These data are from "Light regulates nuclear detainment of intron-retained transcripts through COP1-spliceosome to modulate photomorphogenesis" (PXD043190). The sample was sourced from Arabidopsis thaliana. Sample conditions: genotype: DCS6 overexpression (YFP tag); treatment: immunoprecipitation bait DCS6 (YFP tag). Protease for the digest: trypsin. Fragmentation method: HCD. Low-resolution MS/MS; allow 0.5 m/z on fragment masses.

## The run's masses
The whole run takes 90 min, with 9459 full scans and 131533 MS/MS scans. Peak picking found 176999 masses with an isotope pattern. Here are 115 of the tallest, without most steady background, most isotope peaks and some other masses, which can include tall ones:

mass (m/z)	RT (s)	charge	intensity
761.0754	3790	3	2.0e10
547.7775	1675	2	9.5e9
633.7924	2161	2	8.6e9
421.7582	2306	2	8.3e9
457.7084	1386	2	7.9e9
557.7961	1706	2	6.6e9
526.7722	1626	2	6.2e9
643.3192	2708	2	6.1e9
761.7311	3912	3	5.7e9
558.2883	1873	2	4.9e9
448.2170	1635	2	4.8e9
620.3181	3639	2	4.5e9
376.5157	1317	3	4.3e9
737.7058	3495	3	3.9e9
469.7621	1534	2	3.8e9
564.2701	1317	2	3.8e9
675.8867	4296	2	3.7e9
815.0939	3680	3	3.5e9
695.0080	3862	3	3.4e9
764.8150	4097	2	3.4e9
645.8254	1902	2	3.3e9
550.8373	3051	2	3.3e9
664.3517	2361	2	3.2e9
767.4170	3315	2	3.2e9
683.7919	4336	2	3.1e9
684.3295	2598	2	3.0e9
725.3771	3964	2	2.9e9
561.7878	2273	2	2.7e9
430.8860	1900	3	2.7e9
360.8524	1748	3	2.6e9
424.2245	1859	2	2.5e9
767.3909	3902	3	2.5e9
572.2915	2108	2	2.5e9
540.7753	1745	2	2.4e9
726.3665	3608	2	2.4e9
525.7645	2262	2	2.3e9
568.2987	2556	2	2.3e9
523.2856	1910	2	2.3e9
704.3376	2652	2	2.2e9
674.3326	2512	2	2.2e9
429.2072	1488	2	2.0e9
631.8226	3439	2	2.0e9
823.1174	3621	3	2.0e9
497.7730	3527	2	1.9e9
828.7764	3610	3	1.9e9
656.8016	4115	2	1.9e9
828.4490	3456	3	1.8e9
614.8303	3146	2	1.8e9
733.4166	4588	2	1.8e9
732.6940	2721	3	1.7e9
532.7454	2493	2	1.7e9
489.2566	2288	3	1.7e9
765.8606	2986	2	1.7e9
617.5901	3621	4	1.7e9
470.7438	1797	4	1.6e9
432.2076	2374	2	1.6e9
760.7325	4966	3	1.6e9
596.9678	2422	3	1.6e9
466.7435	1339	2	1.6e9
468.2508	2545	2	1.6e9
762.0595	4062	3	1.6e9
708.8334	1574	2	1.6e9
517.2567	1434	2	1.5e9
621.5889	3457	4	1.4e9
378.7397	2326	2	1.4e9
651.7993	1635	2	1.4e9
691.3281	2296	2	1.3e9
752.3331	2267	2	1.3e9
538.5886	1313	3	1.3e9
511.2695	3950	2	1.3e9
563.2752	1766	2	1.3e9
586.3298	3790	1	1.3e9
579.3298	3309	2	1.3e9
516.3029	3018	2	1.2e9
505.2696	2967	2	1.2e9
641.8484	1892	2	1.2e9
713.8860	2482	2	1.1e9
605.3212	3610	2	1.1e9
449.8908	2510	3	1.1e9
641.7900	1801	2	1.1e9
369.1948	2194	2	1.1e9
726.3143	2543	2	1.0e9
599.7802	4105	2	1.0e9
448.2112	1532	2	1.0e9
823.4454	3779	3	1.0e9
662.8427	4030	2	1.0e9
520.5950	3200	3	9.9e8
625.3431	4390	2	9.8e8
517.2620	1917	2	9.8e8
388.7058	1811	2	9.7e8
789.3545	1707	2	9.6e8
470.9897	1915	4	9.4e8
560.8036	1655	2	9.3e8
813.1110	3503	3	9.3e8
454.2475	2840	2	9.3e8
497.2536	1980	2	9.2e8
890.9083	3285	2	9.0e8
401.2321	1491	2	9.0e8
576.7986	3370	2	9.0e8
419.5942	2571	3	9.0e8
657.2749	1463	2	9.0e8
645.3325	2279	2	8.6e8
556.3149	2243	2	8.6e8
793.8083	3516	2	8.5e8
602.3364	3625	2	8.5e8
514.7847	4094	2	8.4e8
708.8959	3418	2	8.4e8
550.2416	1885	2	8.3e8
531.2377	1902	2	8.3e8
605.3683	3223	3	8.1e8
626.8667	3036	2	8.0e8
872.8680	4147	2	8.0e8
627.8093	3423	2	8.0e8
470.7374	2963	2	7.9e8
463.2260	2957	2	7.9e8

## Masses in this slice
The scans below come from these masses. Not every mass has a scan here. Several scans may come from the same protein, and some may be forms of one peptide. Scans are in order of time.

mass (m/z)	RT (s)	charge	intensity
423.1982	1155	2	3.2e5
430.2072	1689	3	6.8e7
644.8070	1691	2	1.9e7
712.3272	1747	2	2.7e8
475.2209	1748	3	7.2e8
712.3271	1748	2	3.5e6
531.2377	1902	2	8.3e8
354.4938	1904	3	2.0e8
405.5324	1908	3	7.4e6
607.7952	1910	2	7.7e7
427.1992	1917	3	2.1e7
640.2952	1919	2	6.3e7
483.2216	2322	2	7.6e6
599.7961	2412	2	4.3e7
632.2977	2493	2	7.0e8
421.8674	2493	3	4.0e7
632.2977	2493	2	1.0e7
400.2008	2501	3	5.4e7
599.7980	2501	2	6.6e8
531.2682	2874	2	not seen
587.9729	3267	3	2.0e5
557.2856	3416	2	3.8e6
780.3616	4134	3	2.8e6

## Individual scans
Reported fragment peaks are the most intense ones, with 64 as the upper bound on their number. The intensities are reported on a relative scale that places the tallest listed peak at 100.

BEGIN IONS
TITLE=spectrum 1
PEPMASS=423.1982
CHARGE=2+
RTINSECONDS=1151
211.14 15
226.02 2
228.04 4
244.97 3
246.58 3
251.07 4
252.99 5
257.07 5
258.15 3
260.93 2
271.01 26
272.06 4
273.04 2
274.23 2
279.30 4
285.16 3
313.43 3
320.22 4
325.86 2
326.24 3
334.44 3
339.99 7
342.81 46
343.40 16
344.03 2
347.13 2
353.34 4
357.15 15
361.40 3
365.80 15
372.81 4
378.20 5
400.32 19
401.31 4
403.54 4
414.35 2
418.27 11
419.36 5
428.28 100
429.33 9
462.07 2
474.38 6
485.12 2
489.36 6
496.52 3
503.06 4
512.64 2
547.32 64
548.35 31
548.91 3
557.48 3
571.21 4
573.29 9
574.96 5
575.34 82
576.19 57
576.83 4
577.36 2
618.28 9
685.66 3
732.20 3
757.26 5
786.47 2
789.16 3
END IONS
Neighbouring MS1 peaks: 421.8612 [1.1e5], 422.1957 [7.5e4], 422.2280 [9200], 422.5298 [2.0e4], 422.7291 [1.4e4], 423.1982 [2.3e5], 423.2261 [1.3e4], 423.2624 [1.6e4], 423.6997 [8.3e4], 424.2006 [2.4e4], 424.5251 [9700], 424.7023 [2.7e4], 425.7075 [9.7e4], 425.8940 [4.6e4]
Proposed sequence: ARAEFHD
ID confidence: 98%
Annotated peaks:
m/z 211.14: b(2)-NH3
m/z 228.04: b(2)
m/z 271.01: y(2)
m/z 400.32: y(3)-H2O or a(4)
m/z 418.27: y(3)
m/z 428.28: b(4)
m/z 429.33: b(4) 13C
m/z 547.32: y(4)
m/z 548.35: y(4) 13C
m/z 575.34: b(5)
m/z 618.28: y(5)

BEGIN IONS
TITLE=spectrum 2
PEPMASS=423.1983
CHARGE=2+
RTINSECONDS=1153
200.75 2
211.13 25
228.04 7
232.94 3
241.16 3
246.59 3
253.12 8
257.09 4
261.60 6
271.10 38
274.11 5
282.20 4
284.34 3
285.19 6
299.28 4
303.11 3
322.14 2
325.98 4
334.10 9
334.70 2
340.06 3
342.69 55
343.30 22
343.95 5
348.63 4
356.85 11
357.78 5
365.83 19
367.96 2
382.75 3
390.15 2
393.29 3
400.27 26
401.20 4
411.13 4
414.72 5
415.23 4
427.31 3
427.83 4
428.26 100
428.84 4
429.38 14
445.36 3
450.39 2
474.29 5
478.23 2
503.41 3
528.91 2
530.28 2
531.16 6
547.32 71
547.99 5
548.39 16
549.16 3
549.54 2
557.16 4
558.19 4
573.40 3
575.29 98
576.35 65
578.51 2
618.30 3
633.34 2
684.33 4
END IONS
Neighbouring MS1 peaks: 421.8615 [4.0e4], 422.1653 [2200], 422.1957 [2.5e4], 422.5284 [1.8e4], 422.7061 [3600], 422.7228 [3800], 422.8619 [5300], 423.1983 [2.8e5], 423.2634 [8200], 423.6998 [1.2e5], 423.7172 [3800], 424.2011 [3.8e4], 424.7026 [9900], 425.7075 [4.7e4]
The same precursor as scan 1 and at about the same time. Shared peaks include scan 1's b(4), b(5), y(2), y(4) and y(5).
Proposed sequence: ARAEFHD
ID confidence: 95%
Annotated peaks:
m/z 211.13: b(2)-NH3
m/z 253.12: y(2)-H2O
m/z 271.10: y(2)
m/z 282.20: b(3)-NH3
m/z 299.28: b(3)
m/z 356.85: b(6)++
m/z 400.27: a(4) or y(3)-H2O
m/z 428.26: b(4)
m/z 547.32: y(4)
m/z 575.29: b(5)
m/z 618.30: y(5)

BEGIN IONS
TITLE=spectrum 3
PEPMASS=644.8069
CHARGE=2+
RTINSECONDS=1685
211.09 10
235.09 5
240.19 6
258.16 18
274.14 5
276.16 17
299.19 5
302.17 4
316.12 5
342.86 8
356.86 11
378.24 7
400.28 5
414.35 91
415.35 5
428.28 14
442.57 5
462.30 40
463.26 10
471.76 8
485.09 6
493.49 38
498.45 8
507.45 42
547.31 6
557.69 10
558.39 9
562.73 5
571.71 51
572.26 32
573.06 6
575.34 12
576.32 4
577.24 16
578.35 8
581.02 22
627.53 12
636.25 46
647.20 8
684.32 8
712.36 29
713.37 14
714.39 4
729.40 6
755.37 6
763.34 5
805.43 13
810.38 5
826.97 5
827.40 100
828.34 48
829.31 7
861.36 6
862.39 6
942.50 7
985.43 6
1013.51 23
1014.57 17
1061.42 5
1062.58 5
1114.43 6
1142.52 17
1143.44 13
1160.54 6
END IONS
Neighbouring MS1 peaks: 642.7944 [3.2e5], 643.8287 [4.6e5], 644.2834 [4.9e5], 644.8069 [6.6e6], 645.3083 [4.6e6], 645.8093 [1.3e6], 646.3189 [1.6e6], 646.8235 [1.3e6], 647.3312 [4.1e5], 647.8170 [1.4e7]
Against scan 2, this peptide measures about 443.22 Da heavier. Shared peaks include scan 2's b(3), b(4), b(5) and b(6)++. Shifted by that mass: scan 2's y(5) to 1061.42 (y(8) here).
Proposed sequence: ARAEFHDWEK
ID confidence: 99%
Annotated peaks:
m/z 211.09: b(2)-NH3
m/z 258.16: y(2)-H2O
m/z 276.16: y(2)
m/z 299.19: b(3)
m/z 356.86: b(6)++
m/z 400.28: a(4)
m/z 414.35: b(7)++
m/z 428.28: b(4)
m/z 462.30: y(3)
m/z 463.26: y(3) 13C
m/z 507.45: b(8)++
m/z 547.31: a(5)
m/z 571.71: b(9)++
m/z 575.34: b(5)
m/z 576.32: b(5) 13C
m/z 577.24: y(4)
m/z 578.35: y(4) 13C
m/z 636.25: prec-H2O++
m/z 712.36: b(6)
m/z 713.37: b(6) 13C
m/z 810.38: b(7)-NH3
m/z 827.40: b(7)
m/z 828.34: b(7) 13C
m/z 861.36: y(6)
m/z 1013.51: b(8)
m/z 1014.57: b(8) 13C
m/z 1061.42: y(8)
m/z 1142.52: b(9)
m/z 1143.44: b(9) 13C

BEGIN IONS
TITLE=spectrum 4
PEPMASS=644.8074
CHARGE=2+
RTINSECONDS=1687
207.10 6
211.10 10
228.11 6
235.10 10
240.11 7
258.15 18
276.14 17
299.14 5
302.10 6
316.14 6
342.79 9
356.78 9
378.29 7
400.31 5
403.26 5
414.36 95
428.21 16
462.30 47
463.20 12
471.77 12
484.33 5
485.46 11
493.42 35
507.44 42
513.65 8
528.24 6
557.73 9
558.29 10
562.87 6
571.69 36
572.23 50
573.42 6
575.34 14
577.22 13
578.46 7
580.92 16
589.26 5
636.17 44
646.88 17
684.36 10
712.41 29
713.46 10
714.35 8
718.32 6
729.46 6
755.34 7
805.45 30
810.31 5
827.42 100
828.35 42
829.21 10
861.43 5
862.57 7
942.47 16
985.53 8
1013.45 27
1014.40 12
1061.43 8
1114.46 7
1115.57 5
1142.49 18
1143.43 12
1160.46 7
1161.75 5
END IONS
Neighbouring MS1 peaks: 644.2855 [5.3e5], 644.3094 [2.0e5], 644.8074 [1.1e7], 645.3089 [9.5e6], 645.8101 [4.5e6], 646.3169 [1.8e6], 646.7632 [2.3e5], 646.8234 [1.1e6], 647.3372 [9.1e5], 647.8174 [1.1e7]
The same precursor as scan 3 and at about the same time. Shared peaks include scan 3's b(8), b(8)++, b(9), y(2), y(3), y(4), y(6) and y(8).
Proposed sequence: ARAEFHDWEK
ID confidence: 99%
Annotated peaks:
m/z 211.10: b(2)-NH3
m/z 228.11: b(2)
m/z 258.15: y(2)-H2O
m/z 276.14: y(2)
m/z 299.14: b(3)
m/z 356.78: b(6)++
m/z 400.31: a(4)
m/z 414.36: b(7)++
m/z 428.21: b(4)
m/z 462.30: y(3)
m/z 463.20: y(3) 13C
m/z 507.44: b(8)++
m/z 558.29: b(5)-NH3
m/z 572.23: b(9)++
m/z 575.34: b(5)
m/z 577.22: y(4)
m/z 636.17: prec-H2O++
m/z 684.36: a(6)
m/z 712.41: b(6)
m/z 713.46: b(6) 13C
m/z 810.31: b(7)-NH3
m/z 827.42: b(7)
m/z 828.35: b(7) 13C
m/z 861.43: y(6)
m/z 985.53: a(8)
m/z 1013.45: b(8)
m/z 1014.40: b(8) 13C
m/z 1061.43: y(8)
m/z 1114.46: a(9)
m/z 1142.49: b(9)
m/z 1143.43: b(9) 13C

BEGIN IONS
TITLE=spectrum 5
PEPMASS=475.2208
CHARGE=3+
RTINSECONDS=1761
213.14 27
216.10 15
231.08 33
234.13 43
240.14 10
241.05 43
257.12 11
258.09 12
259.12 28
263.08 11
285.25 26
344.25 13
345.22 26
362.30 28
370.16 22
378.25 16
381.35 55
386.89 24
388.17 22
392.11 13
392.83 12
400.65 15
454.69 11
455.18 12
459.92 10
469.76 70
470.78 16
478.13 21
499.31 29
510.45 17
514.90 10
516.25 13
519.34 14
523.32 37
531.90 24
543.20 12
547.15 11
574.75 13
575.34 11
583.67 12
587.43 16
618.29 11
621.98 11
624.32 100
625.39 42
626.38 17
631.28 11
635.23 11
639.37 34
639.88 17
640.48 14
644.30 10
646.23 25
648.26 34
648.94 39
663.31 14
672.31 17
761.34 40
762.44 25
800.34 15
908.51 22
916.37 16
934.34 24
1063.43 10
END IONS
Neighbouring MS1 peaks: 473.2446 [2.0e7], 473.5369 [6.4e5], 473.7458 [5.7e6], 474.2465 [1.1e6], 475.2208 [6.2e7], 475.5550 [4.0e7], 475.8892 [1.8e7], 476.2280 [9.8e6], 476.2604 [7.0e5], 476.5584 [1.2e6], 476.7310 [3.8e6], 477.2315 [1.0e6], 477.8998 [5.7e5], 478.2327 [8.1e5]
Proposed sequence: KEEEFHFDQSK
ID confidence: 99%
Annotated peaks:
m/z 216.10: y(2)-H2O
m/z 234.13: y(2)
m/z 240.14: b(2)-H2O
m/z 241.05: b(2)-NH3
m/z 258.09: b(2)
m/z 344.25: y(3)-H2O
m/z 345.22: y(3)-NH3
m/z 362.30: y(3)
m/z 370.16: b(3)-NH3
m/z 381.35: y(6)++
m/z 400.65: b(6)++
m/z 455.18: y(7)++
m/z 499.31: b(4)-NH3
m/z 516.25: b(4)
m/z 519.34: y(8)++
m/z 531.90: b(8)++
m/z 583.67: y(9)++
m/z 624.32: y(5)
m/z 625.39: y(5) 13C
m/z 639.37: b(10)++
m/z 648.26: y(10)++
m/z 663.31: b(5)
m/z 761.34: y(6)
m/z 762.44: y(6) 13C
m/z 800.34: b(6)
m/z 908.51: y(7)

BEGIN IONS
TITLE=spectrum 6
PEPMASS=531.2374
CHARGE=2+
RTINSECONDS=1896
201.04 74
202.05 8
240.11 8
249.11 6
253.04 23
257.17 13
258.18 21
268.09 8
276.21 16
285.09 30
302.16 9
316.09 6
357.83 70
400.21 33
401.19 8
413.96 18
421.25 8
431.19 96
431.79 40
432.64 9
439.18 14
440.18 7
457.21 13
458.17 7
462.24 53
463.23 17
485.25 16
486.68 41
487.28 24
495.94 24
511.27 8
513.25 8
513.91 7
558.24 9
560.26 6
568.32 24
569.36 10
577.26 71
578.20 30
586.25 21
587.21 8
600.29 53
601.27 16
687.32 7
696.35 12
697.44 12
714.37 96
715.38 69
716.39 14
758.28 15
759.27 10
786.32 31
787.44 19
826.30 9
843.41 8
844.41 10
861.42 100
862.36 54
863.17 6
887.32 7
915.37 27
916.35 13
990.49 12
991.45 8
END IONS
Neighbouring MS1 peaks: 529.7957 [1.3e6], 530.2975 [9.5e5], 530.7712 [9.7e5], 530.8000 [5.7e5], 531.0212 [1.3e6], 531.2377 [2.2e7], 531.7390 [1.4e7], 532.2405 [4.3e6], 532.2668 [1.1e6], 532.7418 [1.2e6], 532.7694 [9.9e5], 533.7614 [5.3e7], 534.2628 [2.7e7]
Compared with scan 3, this peptide measures about 227.14 Da lighter. Shared peaks include that scan's y(2), y(3), y(4) and y(6). Moved by the same mass: that scan's b(4) to 201.04 (b(2) here), b(6) to 485.25 (b(4) here), b(7) to 600.29 (b(5) here), b(8) to 786.32 (b(6) here), b(9) to 915.37 (b(7) here).
Proposed sequence: AEFHDWEK
ID confidence: 99%
Annotated peaks:
m/z 201.04: b(2)
m/z 258.18: y(2)-H2O
m/z 276.21: y(2)
m/z 357.83: y(5)++
m/z 431.19: y(6)++
m/z 457.21: a(4)
m/z 462.24: y(3)
m/z 463.23: y(3) 13C
m/z 485.25: b(4)
m/z 495.94: y(7)++
m/z 560.26: y(4)-NH3
m/z 577.26: y(4)
m/z 578.20: y(4) 13C
m/z 600.29: b(5)
m/z 601.27: b(5) 13C
m/z 696.35: y(5)-H2O
m/z 714.37: y(5)
m/z 786.32: b(6)
m/z 787.44: b(6) 13C
m/z 843.41: y(6)-H2O
m/z 844.41: y(6)-NH3
m/z 861.42: y(6)
m/z 862.36: y(6) 13C
m/z 887.32: a(7)
m/z 915.37: b(7)
m/z 916.35: b(7) 13C
m/z 990.49: y(7)
m/z 991.45: y(7) 13C

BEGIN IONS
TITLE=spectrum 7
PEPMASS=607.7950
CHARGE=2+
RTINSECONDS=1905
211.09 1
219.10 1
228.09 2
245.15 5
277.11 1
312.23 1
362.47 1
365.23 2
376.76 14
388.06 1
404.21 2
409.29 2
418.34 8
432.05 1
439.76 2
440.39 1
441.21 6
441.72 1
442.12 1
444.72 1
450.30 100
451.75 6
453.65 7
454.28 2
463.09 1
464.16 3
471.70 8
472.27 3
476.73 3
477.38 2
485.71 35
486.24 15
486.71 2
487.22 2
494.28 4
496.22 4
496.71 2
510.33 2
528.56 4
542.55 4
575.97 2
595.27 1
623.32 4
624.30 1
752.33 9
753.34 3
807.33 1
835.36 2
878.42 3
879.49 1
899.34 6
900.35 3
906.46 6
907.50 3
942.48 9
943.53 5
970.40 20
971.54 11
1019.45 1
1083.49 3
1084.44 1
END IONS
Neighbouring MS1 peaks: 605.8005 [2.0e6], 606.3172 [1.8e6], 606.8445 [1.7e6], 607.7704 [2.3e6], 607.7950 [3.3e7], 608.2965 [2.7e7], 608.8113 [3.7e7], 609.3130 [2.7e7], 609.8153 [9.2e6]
Proposed sequence: ARHEEEM(ox)ALL
ID confidence: 99%
Annotated peaks:
m/z 245.15: y(2)
m/z 376.76: b(6)++
m/z 450.30: b(7)++
m/z 485.71: b(8)++
m/z 494.28: b(4)
m/z 623.32: b(5)
m/z 624.30: b(5) 13C
m/z 752.33: b(6)
m/z 753.34: b(6) 13C
m/z 899.34: b(7)
m/z 900.35: b(7) 13C
m/z 942.48: a(8)
m/z 970.40: b(8)
m/z 971.54: b(8) 13C
m/z 1083.49: b(9)
m/z 1084.44: b(9) 13C

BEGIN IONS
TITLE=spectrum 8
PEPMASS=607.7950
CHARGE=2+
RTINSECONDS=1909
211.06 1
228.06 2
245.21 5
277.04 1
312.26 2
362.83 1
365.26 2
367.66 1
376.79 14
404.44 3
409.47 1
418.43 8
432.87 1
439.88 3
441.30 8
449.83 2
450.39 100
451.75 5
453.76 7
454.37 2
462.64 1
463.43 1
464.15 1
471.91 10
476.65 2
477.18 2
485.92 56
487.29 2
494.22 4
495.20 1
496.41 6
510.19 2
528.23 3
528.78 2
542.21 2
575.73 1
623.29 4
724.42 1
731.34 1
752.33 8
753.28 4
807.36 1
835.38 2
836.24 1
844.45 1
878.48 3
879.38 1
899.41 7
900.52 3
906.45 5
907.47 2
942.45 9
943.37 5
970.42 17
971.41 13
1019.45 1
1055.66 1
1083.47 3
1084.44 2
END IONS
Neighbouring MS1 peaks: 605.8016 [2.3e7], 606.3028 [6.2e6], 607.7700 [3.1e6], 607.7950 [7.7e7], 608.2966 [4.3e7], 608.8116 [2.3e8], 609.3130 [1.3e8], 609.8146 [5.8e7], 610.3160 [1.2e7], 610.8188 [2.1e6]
The same precursor as scan 7 and at about the same time. Shared peaks include that scan's b(6), b(6)++, b(7), b(7)++, b(8), b(8)++, b(9) and y(2).
Proposed sequence: ARHEEEM(ox)ALL
ID confidence: 99%
Annotated peaks:
m/z 245.21: y(2)
m/z 365.26: b(3)
m/z 376.79: b(6)++
m/z 450.39: b(7)++
m/z 485.92: b(8)++
m/z 494.22: b(4)
m/z 495.20: b(4) 13C
m/z 542.21: b(9)++
m/z 623.29: b(5)
m/z 752.33: b(6)
m/z 753.28: b(6) 13C
m/z 899.41: b(7)
m/z 900.52: b(7) 13C
m/z 942.45: a(8)
m/z 970.42: b(8)
m/z 971.41: b(8) 13C
m/z 1083.47: b(9)
m/z 1084.44: b(9) 13C

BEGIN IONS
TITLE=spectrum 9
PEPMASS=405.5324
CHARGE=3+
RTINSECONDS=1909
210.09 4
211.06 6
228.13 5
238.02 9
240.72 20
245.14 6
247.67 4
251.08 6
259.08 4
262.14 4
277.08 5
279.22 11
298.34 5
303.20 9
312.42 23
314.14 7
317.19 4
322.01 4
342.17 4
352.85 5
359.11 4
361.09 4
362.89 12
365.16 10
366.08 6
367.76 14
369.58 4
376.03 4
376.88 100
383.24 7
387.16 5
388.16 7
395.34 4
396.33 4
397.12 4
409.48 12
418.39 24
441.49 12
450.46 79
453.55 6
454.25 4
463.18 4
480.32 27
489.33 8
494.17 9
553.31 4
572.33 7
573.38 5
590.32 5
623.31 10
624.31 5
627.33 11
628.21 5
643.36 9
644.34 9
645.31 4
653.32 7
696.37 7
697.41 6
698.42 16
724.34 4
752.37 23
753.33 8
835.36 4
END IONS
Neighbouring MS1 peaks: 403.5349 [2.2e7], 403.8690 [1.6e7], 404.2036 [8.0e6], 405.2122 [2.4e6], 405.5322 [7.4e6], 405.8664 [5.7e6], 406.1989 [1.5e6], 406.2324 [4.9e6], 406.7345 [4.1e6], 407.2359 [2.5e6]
Same neutral mass as scan 7, at another charge and at about the same time. Recurring here: scan 7's b(5), b(6), b(6)++, b(7)++ and y(2).
Proposed sequence: ARHEEEM(ox)ALL
ID confidence: 99%
Annotated peaks:
m/z 228.13: b(2)
m/z 245.14: y(2)
m/z 303.20: b(5)-H2O++
m/z 312.42: b(5)++
m/z 365.16: b(3)
m/z 367.76: b(6)-H2O++
m/z 376.88: b(6)++
m/z 450.46: b(7)++
m/z 463.18: y(4)
m/z 494.17: b(4) or y(8)++
m/z 572.33: y(9)++
m/z 623.31: b(5)
m/z 624.31: b(5) 13C
m/z 752.37: b(6)
m/z 753.33: b(6) 13C

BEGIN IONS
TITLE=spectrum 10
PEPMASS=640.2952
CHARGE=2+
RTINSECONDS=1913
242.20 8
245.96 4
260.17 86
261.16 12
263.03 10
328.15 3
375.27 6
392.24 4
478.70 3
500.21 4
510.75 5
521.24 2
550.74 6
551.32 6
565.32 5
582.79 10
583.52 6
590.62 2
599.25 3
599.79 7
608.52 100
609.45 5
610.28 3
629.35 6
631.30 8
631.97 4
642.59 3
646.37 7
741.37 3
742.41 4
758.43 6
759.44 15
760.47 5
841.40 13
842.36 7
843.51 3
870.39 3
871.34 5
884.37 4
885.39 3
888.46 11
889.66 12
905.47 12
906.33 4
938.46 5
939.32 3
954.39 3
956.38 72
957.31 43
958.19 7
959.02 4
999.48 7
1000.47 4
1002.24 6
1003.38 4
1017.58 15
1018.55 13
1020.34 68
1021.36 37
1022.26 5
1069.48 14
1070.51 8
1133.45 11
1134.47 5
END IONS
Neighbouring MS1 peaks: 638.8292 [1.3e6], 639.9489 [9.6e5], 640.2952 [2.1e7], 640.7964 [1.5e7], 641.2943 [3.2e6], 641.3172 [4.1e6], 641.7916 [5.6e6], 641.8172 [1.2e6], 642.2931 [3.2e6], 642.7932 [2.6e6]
Proposed sequence: DM(ox)EELRDDIK
ID confidence: 99%
Annotated peaks:
m/z 242.20: y(2)-H2O
m/z 260.17: y(2)
m/z 263.03: b(2)
m/z 375.27: y(3)
m/z 392.24: b(3)
m/z 521.24: b(4)
m/z 582.79: y(9)++
m/z 629.35: y(5)-NH3
m/z 631.30: prec-H2O++
m/z 646.37: y(5)
m/z 741.37: y(6)-H2O
m/z 742.41: y(6)-NH3
m/z 759.44: y(6)
m/z 760.47: y(6) 13C
m/z 870.39: y(7)-H2O
m/z 871.34: y(7)-NH3
m/z 888.46: y(7)
m/z 905.47: b(7)
m/z 906.33: b(7) 13C
m/z 999.48: y(8)-H2O
m/z 1017.58: y(8)
m/z 1020.34: b(8)
m/z 1021.36: b(8) 13C
m/z 1133.45: b(9)
m/z 1134.47: b(9) 13C

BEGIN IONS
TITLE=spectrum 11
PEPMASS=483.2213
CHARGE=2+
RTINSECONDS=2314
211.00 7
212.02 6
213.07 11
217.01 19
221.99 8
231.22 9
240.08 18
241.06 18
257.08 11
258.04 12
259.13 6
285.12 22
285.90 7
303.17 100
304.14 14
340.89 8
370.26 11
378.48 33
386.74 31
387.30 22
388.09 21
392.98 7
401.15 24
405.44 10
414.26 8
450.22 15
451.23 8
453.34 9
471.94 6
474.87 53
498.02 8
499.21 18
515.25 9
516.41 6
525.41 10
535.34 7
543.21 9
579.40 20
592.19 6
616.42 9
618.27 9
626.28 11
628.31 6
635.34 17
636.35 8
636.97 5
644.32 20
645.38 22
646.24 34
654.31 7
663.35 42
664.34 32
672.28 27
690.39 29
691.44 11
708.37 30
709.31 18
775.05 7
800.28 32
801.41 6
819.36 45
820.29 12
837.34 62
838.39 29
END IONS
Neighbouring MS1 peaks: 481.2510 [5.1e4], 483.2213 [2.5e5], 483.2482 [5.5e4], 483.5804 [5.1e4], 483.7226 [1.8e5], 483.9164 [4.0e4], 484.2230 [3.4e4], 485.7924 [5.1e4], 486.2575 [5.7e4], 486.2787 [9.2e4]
Compared with scan 5, the neutral mass is about 458.21 Da lighter. Recurring here: that scan's b(2), b(5) and b(6). Shifted by that mass: scan 5's y(6) to 303.17 (y(2) here), y(7) to 450.22 (y(3) here).
Proposed sequence: KEEEFHF
ID confidence: 99%
Annotated peaks:
m/z 240.08: b(2)-H2O
m/z 258.04: b(2)
m/z 285.12: y(2)-H2O
m/z 303.17: y(2)
m/z 370.26: b(3)-NH3
m/z 387.30: b(3)
m/z 450.22: y(3)
m/z 499.21: b(4)-NH3
m/z 579.40: y(4)
m/z 645.38: b(5)-H2O
m/z 663.35: b(5)
m/z 708.37: y(5)
m/z 800.28: b(6)
m/z 801.41: b(6) 13C
m/z 837.34: y(6)
m/z 838.39: y(6) 13C

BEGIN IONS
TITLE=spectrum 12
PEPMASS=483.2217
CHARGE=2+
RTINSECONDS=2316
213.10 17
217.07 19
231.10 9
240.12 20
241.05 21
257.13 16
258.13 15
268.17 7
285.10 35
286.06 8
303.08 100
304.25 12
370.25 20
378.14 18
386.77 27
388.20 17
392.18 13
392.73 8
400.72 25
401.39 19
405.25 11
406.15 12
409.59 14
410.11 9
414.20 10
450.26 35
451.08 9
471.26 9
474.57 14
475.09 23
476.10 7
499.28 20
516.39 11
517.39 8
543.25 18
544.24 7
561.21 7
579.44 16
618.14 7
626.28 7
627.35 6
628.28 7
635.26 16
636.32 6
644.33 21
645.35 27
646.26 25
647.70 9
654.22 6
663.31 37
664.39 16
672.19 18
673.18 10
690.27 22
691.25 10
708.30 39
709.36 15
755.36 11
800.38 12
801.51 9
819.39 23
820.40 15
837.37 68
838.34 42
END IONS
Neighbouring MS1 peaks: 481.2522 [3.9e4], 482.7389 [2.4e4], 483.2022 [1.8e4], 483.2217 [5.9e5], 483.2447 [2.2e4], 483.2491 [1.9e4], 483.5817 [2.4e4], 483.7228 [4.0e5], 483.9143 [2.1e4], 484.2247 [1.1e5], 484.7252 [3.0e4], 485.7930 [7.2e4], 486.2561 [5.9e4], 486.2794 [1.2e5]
The same precursor as scan 11 and at about the same time. Recurring here: that scan's b(2), b(5), b(6), y(2), y(3), y(5) and y(6).
Proposed sequence: KEEEFHF
ID confidence: 99%
Annotated peaks:
m/z 240.12: b(2)-H2O
m/z 241.05: b(2)-NH3
m/z 258.13: b(2)
m/z 285.10: y(2)-H2O
m/z 303.08: y(2)
m/z 370.25: b(3)-NH3
m/z 450.26: y(3)
m/z 451.08: y(3) 13C
m/z 561.21: y(4)-H2O
m/z 645.35: b(5)-H2O
m/z 663.31: b(5)
m/z 664.39: b(5) 13C
m/z 690.27: y(5)-H2O
m/z 691.25: y(5)-H2O 13C
m/z 708.30: y(5)
m/z 709.36: y(5) 13C
m/z 800.38: b(6)
m/z 837.37: y(6)
m/z 838.34: y(6) 13C

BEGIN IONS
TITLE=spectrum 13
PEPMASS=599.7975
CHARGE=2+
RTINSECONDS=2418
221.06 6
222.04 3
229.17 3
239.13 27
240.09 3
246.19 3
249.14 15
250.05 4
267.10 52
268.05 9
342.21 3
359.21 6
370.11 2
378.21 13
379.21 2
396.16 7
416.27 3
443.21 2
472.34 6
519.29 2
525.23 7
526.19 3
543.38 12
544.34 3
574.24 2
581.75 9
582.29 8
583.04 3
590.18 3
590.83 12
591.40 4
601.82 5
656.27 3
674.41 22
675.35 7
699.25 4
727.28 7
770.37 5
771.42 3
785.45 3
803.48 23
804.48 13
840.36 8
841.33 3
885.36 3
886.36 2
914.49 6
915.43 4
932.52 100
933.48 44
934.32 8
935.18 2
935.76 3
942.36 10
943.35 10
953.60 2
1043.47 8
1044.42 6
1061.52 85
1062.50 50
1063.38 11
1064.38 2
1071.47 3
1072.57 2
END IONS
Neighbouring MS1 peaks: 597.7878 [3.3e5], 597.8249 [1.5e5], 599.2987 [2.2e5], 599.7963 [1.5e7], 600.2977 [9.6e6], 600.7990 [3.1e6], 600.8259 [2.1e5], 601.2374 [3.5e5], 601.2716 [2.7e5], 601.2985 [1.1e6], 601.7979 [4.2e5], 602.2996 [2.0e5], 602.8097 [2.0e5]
Proposed sequence: HEEEMALLAR
ID confidence: 99%
Annotated peaks:
m/z 229.17: y(2)-NH3
m/z 239.13: a(2)
m/z 246.19: y(2)
m/z 249.14: b(2)-H2O
m/z 267.10: b(2)
m/z 342.21: y(3)-NH3
m/z 359.21: y(3)
m/z 378.21: b(3)-H2O
m/z 379.21: b(3)-H2O 13C
m/z 396.16: b(3)
m/z 472.34: y(4)
m/z 525.23: b(4)
m/z 526.19: b(4) 13C
m/z 543.38: y(5)
m/z 544.34: y(5) 13C
m/z 590.83: prec-H2O++
m/z 656.27: b(5)
m/z 674.41: y(6)
m/z 675.35: y(6) 13C
m/z 699.25: a(6)
m/z 727.28: b(6)
m/z 785.45: y(7)-H2O
m/z 803.48: y(7)
m/z 804.48: y(7) 13C
m/z 840.36: b(7)
m/z 841.33: b(7) 13C
m/z 914.49: y(8)-H2O
m/z 932.52: y(8)
m/z 933.48: y(8) 13C
m/z 1043.47: y(9)-H2O
m/z 1061.52: y(9)
m/z 1062.50: y(9) 13C

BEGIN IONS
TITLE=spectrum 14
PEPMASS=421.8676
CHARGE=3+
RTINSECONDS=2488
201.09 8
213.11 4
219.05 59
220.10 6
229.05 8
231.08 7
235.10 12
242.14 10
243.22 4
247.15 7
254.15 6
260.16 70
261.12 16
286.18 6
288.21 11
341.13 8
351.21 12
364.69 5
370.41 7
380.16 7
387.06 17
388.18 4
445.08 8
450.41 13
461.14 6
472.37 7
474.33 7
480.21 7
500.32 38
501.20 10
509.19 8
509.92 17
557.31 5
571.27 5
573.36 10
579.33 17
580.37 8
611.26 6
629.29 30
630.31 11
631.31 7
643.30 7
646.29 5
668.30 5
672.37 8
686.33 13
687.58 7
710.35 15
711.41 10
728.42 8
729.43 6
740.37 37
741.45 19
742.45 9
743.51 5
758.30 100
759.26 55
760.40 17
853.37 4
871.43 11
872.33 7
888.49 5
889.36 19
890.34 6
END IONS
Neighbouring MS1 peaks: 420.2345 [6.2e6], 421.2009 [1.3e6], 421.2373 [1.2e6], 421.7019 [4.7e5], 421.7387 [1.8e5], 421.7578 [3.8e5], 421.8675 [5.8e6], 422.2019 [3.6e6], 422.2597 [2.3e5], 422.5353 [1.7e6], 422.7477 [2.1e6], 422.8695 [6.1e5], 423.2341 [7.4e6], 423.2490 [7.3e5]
Compared with scan 10, the neutral mass is about 15.99 Da lighter. The peaks in common include scan 10's y(2), y(5) and y(7). Moved by the same mass: that scan's b(2) to 247.15, b(7) to 889.36.
Proposed sequence: DMEELRDDIK
ID confidence: 99%
Annotated peaks:
m/z 219.05: a(2)
m/z 229.05: b(2)-H2O
m/z 242.14: y(2)-H2O
m/z 247.15: b(2)
m/z 260.16: y(2)
m/z 380.16: y(6)++
m/z 445.08: b(7)++ or y(7)++
m/z 500.32: y(8)-H2O++
m/z 509.19: y(8)++
m/z 646.29: y(5)
m/z 871.43: y(7)-NH3 or b(7)-H2O
m/z 888.49: y(7)
m/z 889.36: b(7)
m/z 890.34: b(7) 13C

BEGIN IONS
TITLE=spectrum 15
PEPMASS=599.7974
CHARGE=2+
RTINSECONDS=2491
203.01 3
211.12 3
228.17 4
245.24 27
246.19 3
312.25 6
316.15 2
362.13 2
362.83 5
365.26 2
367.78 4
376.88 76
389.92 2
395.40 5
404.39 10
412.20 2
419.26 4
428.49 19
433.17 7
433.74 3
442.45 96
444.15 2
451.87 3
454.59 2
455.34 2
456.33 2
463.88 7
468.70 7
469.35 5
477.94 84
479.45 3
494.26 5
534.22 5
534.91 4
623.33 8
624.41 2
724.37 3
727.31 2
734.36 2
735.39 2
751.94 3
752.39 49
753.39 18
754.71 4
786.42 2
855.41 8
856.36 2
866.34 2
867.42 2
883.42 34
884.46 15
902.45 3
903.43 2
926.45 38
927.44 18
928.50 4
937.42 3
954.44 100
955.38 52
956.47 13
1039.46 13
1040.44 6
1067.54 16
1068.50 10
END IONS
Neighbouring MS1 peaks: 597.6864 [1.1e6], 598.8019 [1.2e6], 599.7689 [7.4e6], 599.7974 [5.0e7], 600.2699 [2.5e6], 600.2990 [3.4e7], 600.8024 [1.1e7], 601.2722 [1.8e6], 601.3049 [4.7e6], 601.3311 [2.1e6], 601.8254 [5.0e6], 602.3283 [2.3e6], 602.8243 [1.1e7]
Compared with scan 9, the neutral mass is about 16.00 Da lighter. The peaks in common include that scan's b(2), b(3), b(5), b(6), b(6)++ and y(2). Shifted by that mass, divided by the ion's charge: scan 9's b(7)++ to 442.45.
Proposed sequence: ARHEEEMALL
ID confidence: 99%
Annotated peaks:
m/z 211.12: b(2)-NH3
m/z 228.17: b(2)
m/z 245.24: y(2)
m/z 365.26: b(3)
m/z 376.88: b(6)++
m/z 442.45: b(7)++
m/z 477.94: b(8)++
m/z 494.26: b(4)
m/z 623.33: b(5)
m/z 624.41: b(5) 13C
m/z 724.37: a(6)
m/z 734.36: b(6)-H2O
m/z 752.39: b(6)
m/z 753.39: b(6) 13C
m/z 855.41: a(7)
m/z 883.42: b(7)
m/z 884.46: b(7) 13C
m/z 937.42: b(8)-NH3
m/z 954.44: b(8)
m/z 955.38: b(8) 13C
m/z 1039.46: a(9)
m/z 1067.54: b(9)
m/z 1068.50: b(9) 13C

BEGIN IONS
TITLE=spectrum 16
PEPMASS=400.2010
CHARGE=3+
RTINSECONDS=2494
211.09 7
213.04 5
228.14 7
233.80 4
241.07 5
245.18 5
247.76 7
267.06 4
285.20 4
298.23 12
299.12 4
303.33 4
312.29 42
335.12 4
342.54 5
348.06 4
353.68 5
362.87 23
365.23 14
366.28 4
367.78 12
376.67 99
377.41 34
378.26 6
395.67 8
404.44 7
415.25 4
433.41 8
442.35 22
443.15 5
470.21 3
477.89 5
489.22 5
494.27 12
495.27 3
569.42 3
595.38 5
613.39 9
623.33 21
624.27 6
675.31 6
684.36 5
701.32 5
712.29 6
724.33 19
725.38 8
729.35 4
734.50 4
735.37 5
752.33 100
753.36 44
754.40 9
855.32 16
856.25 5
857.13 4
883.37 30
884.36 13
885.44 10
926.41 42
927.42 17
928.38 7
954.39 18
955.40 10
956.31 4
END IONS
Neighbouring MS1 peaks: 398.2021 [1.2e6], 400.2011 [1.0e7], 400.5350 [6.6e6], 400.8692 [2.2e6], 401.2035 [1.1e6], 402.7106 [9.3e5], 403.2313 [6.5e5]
Same neutral mass as scan 15, in a different charge state and at about the same time. Recurring here: scan 15's b(4), b(5), b(6), b(6)++, b(7), b(7)++, b(8) and y(2).
Proposed sequence: ARHEEEMALL
ID confidence: 99%
Annotated peaks:
m/z 211.09: b(2)-NH3
m/z 228.14: b(2)
m/z 245.18: y(2)
m/z 298.23: y(3)-H2O
m/z 312.29: b(5)++
m/z 365.23: b(3)
m/z 366.28: b(3) 13C
m/z 367.78: b(6)-H2O++
m/z 376.67: b(6)++
m/z 433.41: b(7)-H2O++
m/z 442.35: b(7)++
m/z 494.27: b(4)
m/z 495.27: b(4) 13C
m/z 623.33: b(5)
m/z 624.27: b(5) 13C
m/z 752.33: b(6)
m/z 753.36: b(6) 13C
m/z 883.37: b(7)
m/z 884.36: b(7) 13C
m/z 954.39: b(8)
m/z 955.40: b(8) 13C

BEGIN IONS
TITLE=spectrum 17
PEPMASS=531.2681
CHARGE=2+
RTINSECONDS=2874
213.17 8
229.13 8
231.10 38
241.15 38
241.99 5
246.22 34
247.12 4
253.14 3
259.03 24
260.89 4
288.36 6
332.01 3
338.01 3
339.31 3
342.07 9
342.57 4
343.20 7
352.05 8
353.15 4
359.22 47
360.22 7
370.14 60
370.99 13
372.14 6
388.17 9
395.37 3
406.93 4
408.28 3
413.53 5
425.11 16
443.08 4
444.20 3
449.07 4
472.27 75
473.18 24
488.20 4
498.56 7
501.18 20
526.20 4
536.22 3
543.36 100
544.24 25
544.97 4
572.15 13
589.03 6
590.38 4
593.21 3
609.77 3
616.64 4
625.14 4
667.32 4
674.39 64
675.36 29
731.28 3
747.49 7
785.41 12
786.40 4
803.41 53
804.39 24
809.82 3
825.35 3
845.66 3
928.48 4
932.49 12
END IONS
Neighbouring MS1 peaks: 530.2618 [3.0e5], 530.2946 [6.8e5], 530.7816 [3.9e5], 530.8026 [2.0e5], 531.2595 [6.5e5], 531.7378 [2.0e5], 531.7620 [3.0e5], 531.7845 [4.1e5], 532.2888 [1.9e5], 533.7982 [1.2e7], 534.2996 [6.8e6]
Against scan 13, the neutral mass is about 137.06 Da lighter. Recurring here: scan 13's y(2), y(3), y(4), y(5), y(6), y(7) and y(8). Shifted by that mass: that scan's b(3) to 259.03 (b(2) here), b(4) to 388.17 (b(3) here).
Proposed sequence: EEEMALLAR
ID confidence: 99%
Annotated peaks:
m/z 229.13: y(2)-NH3
m/z 231.10: a(2)
m/z 241.15: b(2)-H2O
m/z 246.22: y(2)
m/z 259.03: b(2)
m/z 359.22: y(3)
m/z 370.14: b(3)-H2O
m/z 370.99: b(3)-H2O 13C
m/z 388.17: b(3)
m/z 472.27: y(4)
m/z 473.18: y(4) 13C
m/z 501.18: b(4)-H2O
m/z 543.36: y(5)
m/z 544.24: y(5) 13C
m/z 572.15: b(5)-H2O
m/z 674.39: y(6)
m/z 675.36: y(6) 13C
m/z 785.41: y(7)-H2O
m/z 803.41: y(7)
m/z 804.39: y(7) 13C
m/z 932.49: y(8)

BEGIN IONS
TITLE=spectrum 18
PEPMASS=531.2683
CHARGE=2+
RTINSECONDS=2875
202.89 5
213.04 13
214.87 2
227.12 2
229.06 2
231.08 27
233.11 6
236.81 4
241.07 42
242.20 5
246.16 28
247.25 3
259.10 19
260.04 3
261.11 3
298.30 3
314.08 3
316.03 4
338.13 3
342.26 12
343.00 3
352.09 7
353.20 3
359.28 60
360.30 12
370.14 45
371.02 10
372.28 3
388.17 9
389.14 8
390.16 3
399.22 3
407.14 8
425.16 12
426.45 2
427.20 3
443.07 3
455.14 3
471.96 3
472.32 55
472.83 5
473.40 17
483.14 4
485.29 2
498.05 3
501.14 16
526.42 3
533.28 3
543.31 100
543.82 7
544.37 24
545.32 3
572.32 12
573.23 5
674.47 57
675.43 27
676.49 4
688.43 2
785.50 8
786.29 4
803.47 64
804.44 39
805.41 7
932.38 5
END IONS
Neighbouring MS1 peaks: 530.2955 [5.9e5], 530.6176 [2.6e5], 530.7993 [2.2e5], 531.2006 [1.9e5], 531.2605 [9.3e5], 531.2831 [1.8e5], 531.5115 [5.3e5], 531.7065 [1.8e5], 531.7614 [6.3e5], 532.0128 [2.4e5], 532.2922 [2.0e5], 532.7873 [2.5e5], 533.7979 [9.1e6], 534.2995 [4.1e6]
Same precursor as scan 17 and at about the same time. Shared peaks include that scan's b(2), b(3), y(2), y(3), y(4), y(5), y(6) and y(7).
Proposed sequence: EEEMALLAR
ID confidence: 99%
Annotated peaks:
m/z 229.06: y(2)-NH3
m/z 231.08: a(2)
m/z 236.81: y(4)++
m/z 241.07: b(2)-H2O
m/z 246.16: y(2)
m/z 259.10: b(2)
m/z 342.26: y(3)-NH3
m/z 359.28: y(3)
m/z 360.30: y(3) 13C
m/z 370.14: b(3)-H2O
m/z 371.02: b(3)-H2O 13C
m/z 388.17: b(3)
m/z 472.32: y(4)
m/z 501.14: b(4)-H2O
m/z 526.42: y(5)-NH3
m/z 543.31: y(5)
m/z 572.32: b(5)-H2O
m/z 573.23: b(5)-H2O 13C
m/z 674.47: y(6)
m/z 675.43: y(6) 13C
m/z 785.50: y(7)-H2O
m/z 803.47: y(7)
m/z 804.44: y(7) 13C

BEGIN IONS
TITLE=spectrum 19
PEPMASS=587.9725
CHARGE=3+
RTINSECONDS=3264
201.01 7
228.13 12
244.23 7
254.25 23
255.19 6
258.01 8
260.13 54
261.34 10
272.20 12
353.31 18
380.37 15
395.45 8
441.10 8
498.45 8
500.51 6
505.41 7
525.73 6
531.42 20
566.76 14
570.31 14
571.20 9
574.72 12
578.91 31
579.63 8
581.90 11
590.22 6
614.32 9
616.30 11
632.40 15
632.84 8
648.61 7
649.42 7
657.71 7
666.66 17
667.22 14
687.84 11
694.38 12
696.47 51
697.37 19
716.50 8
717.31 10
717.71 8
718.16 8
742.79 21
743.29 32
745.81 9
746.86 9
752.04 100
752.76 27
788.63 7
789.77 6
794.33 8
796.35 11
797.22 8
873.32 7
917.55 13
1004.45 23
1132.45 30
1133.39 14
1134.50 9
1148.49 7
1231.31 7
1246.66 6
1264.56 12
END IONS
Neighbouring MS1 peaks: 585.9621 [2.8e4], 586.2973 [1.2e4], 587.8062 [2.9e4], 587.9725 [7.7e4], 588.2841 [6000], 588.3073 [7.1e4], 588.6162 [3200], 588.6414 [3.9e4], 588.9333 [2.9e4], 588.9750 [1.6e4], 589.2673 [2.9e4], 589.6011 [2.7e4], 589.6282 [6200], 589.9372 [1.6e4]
Proposed sequence: GLTVKDMEELRDDIK
ID confidence: 99%
Annotated peaks:
m/z 244.23: a(3)
m/z 260.13: y(2)
m/z 272.20: b(3)
m/z 353.31: b(4)-H2O
m/z 380.37: y(6)++
m/z 531.42: y(13)+++
m/z 574.72: y(9)++
m/z 614.32: b(6)
m/z 632.40: y(10)++
m/z 694.38: b(12)++
m/z 696.47: y(11)++
m/z 743.29: b(13)-H2O++ or b(13)-NH3++
m/z 745.81: y(12)++
m/z 752.04: b(13)++
m/z 796.35: y(13)++
m/z 1148.49: y(9)
m/z 1246.66: y(10)-NH3

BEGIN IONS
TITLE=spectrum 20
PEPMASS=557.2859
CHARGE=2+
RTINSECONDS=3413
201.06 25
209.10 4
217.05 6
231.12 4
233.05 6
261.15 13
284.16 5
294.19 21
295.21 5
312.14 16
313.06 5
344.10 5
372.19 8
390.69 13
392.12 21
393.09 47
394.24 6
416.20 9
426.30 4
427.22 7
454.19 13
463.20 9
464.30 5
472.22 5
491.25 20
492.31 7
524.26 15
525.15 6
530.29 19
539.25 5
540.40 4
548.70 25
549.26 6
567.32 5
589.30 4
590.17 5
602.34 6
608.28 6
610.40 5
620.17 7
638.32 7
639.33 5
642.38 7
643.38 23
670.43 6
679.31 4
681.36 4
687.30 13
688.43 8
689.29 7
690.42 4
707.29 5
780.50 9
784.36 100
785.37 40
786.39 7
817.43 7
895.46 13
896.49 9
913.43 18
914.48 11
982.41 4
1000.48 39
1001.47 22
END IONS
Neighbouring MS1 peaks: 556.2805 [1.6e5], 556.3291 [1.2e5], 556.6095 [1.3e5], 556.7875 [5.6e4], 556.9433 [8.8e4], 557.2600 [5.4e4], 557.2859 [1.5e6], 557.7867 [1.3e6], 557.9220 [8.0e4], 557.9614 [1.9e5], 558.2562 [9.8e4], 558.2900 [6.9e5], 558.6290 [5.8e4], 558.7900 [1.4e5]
Proposed sequence: LSEPYMVFK
ID confidence: 99%
Annotated peaks:
m/z 201.06: b(2)
m/z 294.19: y(2)
m/z 312.14: b(3)-H2O
m/z 344.10: y(5)++
m/z 393.09: y(3)
m/z 394.24: y(3) 13C
m/z 427.22: b(4)
m/z 524.26: y(4)
m/z 525.15: y(4) 13C
m/z 590.17: b(5)
m/z 687.30: y(5)
m/z 784.36: y(6)
m/z 785.37: y(6) 13C
m/z 895.46: y(7)-H2O
m/z 896.49: y(7)-H2O 13C
m/z 913.43: y(7)
m/z 914.48: y(7) 13C
m/z 982.41: y(8)-H2O
m/z 1000.48: y(8)
m/z 1001.47: y(8) 13C

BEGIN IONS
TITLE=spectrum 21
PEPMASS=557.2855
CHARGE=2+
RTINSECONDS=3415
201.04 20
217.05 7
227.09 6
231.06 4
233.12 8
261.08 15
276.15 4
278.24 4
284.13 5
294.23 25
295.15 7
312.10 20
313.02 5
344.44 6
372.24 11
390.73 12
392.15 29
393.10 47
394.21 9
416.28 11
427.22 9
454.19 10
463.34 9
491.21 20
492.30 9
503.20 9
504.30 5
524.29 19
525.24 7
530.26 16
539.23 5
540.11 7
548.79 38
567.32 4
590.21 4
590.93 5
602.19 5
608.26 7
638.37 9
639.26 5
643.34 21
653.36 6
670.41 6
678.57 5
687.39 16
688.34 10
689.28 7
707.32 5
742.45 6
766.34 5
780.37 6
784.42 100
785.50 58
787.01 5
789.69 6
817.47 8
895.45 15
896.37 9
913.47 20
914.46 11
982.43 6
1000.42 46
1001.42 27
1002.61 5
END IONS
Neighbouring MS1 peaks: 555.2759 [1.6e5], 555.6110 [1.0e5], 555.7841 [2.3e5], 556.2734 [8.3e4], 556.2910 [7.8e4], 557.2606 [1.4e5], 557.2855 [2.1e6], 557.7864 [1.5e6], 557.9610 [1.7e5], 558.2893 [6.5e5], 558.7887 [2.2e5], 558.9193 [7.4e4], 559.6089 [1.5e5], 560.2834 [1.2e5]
Same precursor as scan 20 and at about the same time. Recurring here: scan 20's b(4), b(5), y(2), y(4), y(5), y(6), y(7) and y(8).
Proposed sequence: LSEPYMVFK
ID confidence: 99%
Annotated peaks:
m/z 201.04: b(2)
m/z 276.15: y(2)-H2O
m/z 294.23: y(2)
m/z 312.10: b(3)-H2O
m/z 393.10: y(3) or y(6)++
m/z 427.22: b(4)
m/z 524.29: y(4)
m/z 525.24: y(4) 13C
m/z 590.21: b(5)
m/z 670.41: y(5)-NH3
m/z 687.39: y(5)
m/z 784.42: y(6)
m/z 785.50: y(6) 13C
m/z 895.45: y(7)-H2O
m/z 896.37: y(7)-H2O 13C
m/z 913.47: y(7)
m/z 914.46: y(7) 13C
m/z 982.43: y(8)-H2O
m/z 1000.42: y(8)
m/z 1001.42: y(8) 13C

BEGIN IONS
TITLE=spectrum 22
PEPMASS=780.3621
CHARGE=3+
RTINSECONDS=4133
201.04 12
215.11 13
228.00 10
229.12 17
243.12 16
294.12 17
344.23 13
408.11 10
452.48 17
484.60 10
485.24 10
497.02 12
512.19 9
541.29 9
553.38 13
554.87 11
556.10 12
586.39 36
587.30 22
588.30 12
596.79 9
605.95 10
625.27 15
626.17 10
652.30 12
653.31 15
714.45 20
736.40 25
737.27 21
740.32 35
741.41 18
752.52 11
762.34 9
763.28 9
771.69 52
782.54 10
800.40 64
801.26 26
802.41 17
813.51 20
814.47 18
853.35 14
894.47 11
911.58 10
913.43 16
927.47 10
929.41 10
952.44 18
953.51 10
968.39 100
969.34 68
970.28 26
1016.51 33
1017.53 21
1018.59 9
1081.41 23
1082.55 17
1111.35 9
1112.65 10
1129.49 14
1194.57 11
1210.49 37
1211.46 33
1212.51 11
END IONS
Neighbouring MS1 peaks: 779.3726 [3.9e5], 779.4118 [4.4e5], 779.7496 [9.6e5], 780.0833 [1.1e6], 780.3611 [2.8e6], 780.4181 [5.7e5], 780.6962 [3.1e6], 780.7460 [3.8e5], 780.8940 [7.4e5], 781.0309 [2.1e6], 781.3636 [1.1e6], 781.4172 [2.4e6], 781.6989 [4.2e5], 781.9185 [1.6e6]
Proposed sequence: HLDGSDDLDIELSEPYM(ox)VFK
ID confidence: 99%
Annotated peaks:
m/z 294.12: y(2)
m/z 541.29: b(10)++
m/z 596.79: b(11)-H2O++
m/z 605.95: b(11)++
m/z 625.27: b(6)
m/z 653.31: b(12)-H2O++
m/z 740.32: b(7)
m/z 741.41: b(7) 13C
m/z 800.40: y(6)
m/z 801.26: y(6) 13C
m/z 853.35: b(8)
m/z 929.41: y(7)
m/z 968.39: b(9)
m/z 969.34: b(9) 13C
m/z 1016.51: y(8)
m/z 1017.53: y(8) 13C
m/z 1081.41: b(10)
m/z 1082.55: b(10) 13C
m/z 1129.49: y(9)
m/z 1210.49: b(11)
m/z 1211.46: b(11) 13C

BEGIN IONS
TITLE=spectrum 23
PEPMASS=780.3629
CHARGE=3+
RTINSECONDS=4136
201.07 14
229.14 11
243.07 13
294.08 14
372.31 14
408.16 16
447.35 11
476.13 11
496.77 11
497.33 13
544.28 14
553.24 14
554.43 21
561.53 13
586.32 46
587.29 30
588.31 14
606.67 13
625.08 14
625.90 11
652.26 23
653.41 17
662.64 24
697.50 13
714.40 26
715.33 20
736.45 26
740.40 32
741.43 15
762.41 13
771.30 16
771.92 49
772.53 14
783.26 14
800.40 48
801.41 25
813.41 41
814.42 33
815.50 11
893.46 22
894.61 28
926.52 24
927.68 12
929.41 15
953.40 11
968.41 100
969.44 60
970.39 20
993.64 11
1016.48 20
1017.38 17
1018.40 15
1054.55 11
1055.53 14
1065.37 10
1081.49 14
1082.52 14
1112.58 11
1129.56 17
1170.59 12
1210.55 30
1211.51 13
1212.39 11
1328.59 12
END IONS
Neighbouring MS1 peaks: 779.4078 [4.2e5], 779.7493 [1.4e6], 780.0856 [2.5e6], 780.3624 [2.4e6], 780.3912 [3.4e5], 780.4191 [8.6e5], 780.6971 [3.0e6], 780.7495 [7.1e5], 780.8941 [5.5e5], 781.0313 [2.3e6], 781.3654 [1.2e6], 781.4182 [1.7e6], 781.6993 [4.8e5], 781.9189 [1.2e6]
Same precursor as scan 22 and at about the same time. Recurring here: that scan's b(9), b(10), b(11), y(2), y(6), y(7), y(8) and y(9).
Proposed sequence: HLDGSDDLDIELSEPYM(ox)VFK
ID confidence: 90%
Annotated peaks:
m/z 294.08: y(2)
m/z 662.64: b(12)++
m/z 740.40: b(7)
m/z 741.43: b(7) 13C
m/z 800.40: y(6)
m/z 801.41: y(6) 13C
m/z 929.41: y(7)
m/z 968.41: b(9)
m/z 969.44: b(9) 13C
m/z 1016.48: y(8)
m/z 1081.49: b(10)
m/z 1112.58: y(9)-NH3
m/z 1129.56: y(9)
m/z 1210.55: b(11)
m/z 1211.51: b(11) 13C

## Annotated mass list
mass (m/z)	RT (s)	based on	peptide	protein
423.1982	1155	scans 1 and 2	ARAEFHD	CTN
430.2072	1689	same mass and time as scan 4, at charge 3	ARAEFHDWEK	CTN
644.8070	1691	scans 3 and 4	ARAEFHDWEK	CTN
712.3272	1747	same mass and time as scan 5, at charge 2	KEEEFHFDQSK	CTN
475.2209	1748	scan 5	KEEEFHFDQSK	CTN
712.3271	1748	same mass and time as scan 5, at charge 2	KEEEFHFDQSK	CTN
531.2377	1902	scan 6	AEFHDWEK	CTN
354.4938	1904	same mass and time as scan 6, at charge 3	AEFHDWEK	CTN
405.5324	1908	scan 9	ARHEEEM(ox)ALL	CTN
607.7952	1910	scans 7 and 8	ARHEEEM(ox)ALL	CTN
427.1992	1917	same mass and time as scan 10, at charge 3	DM(ox)EELRDDIK	CTN
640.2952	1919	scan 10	DM(ox)EELRDDIK	CTN
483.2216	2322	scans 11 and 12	KEEEFHF	CTN
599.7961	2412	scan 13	HEEEMALLAR	CTN
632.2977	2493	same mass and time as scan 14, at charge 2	DMEELRDDIK	CTN
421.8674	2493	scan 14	DMEELRDDIK	CTN
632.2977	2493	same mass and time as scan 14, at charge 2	DMEELRDDIK	CTN
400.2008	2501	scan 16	ARHEEEMALL	CTN
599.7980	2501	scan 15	ARHEEEMALL	CTN
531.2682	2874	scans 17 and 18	EEEMALLAR	CTN
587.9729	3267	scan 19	GLTVKDMEELRDDIK	CTN
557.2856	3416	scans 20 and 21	LSEPYMVFK	CTN
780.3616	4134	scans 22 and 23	HLDGSDDLDIELSEPYM(ox)VFK	CTN

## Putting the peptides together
- Scans 1, 2, 3, 4, 5, 6, 7, 8, 9, 10, 11, 12, 13, 14, 15, 16, 17, 18, 19, 20, 21, 22 and 23: 12 peptides of Splicing factor Cactin (CTN, F4I2J8). These scans cover residues 183-194, 197-217, 238-257 and 302-316 of its 716 residues.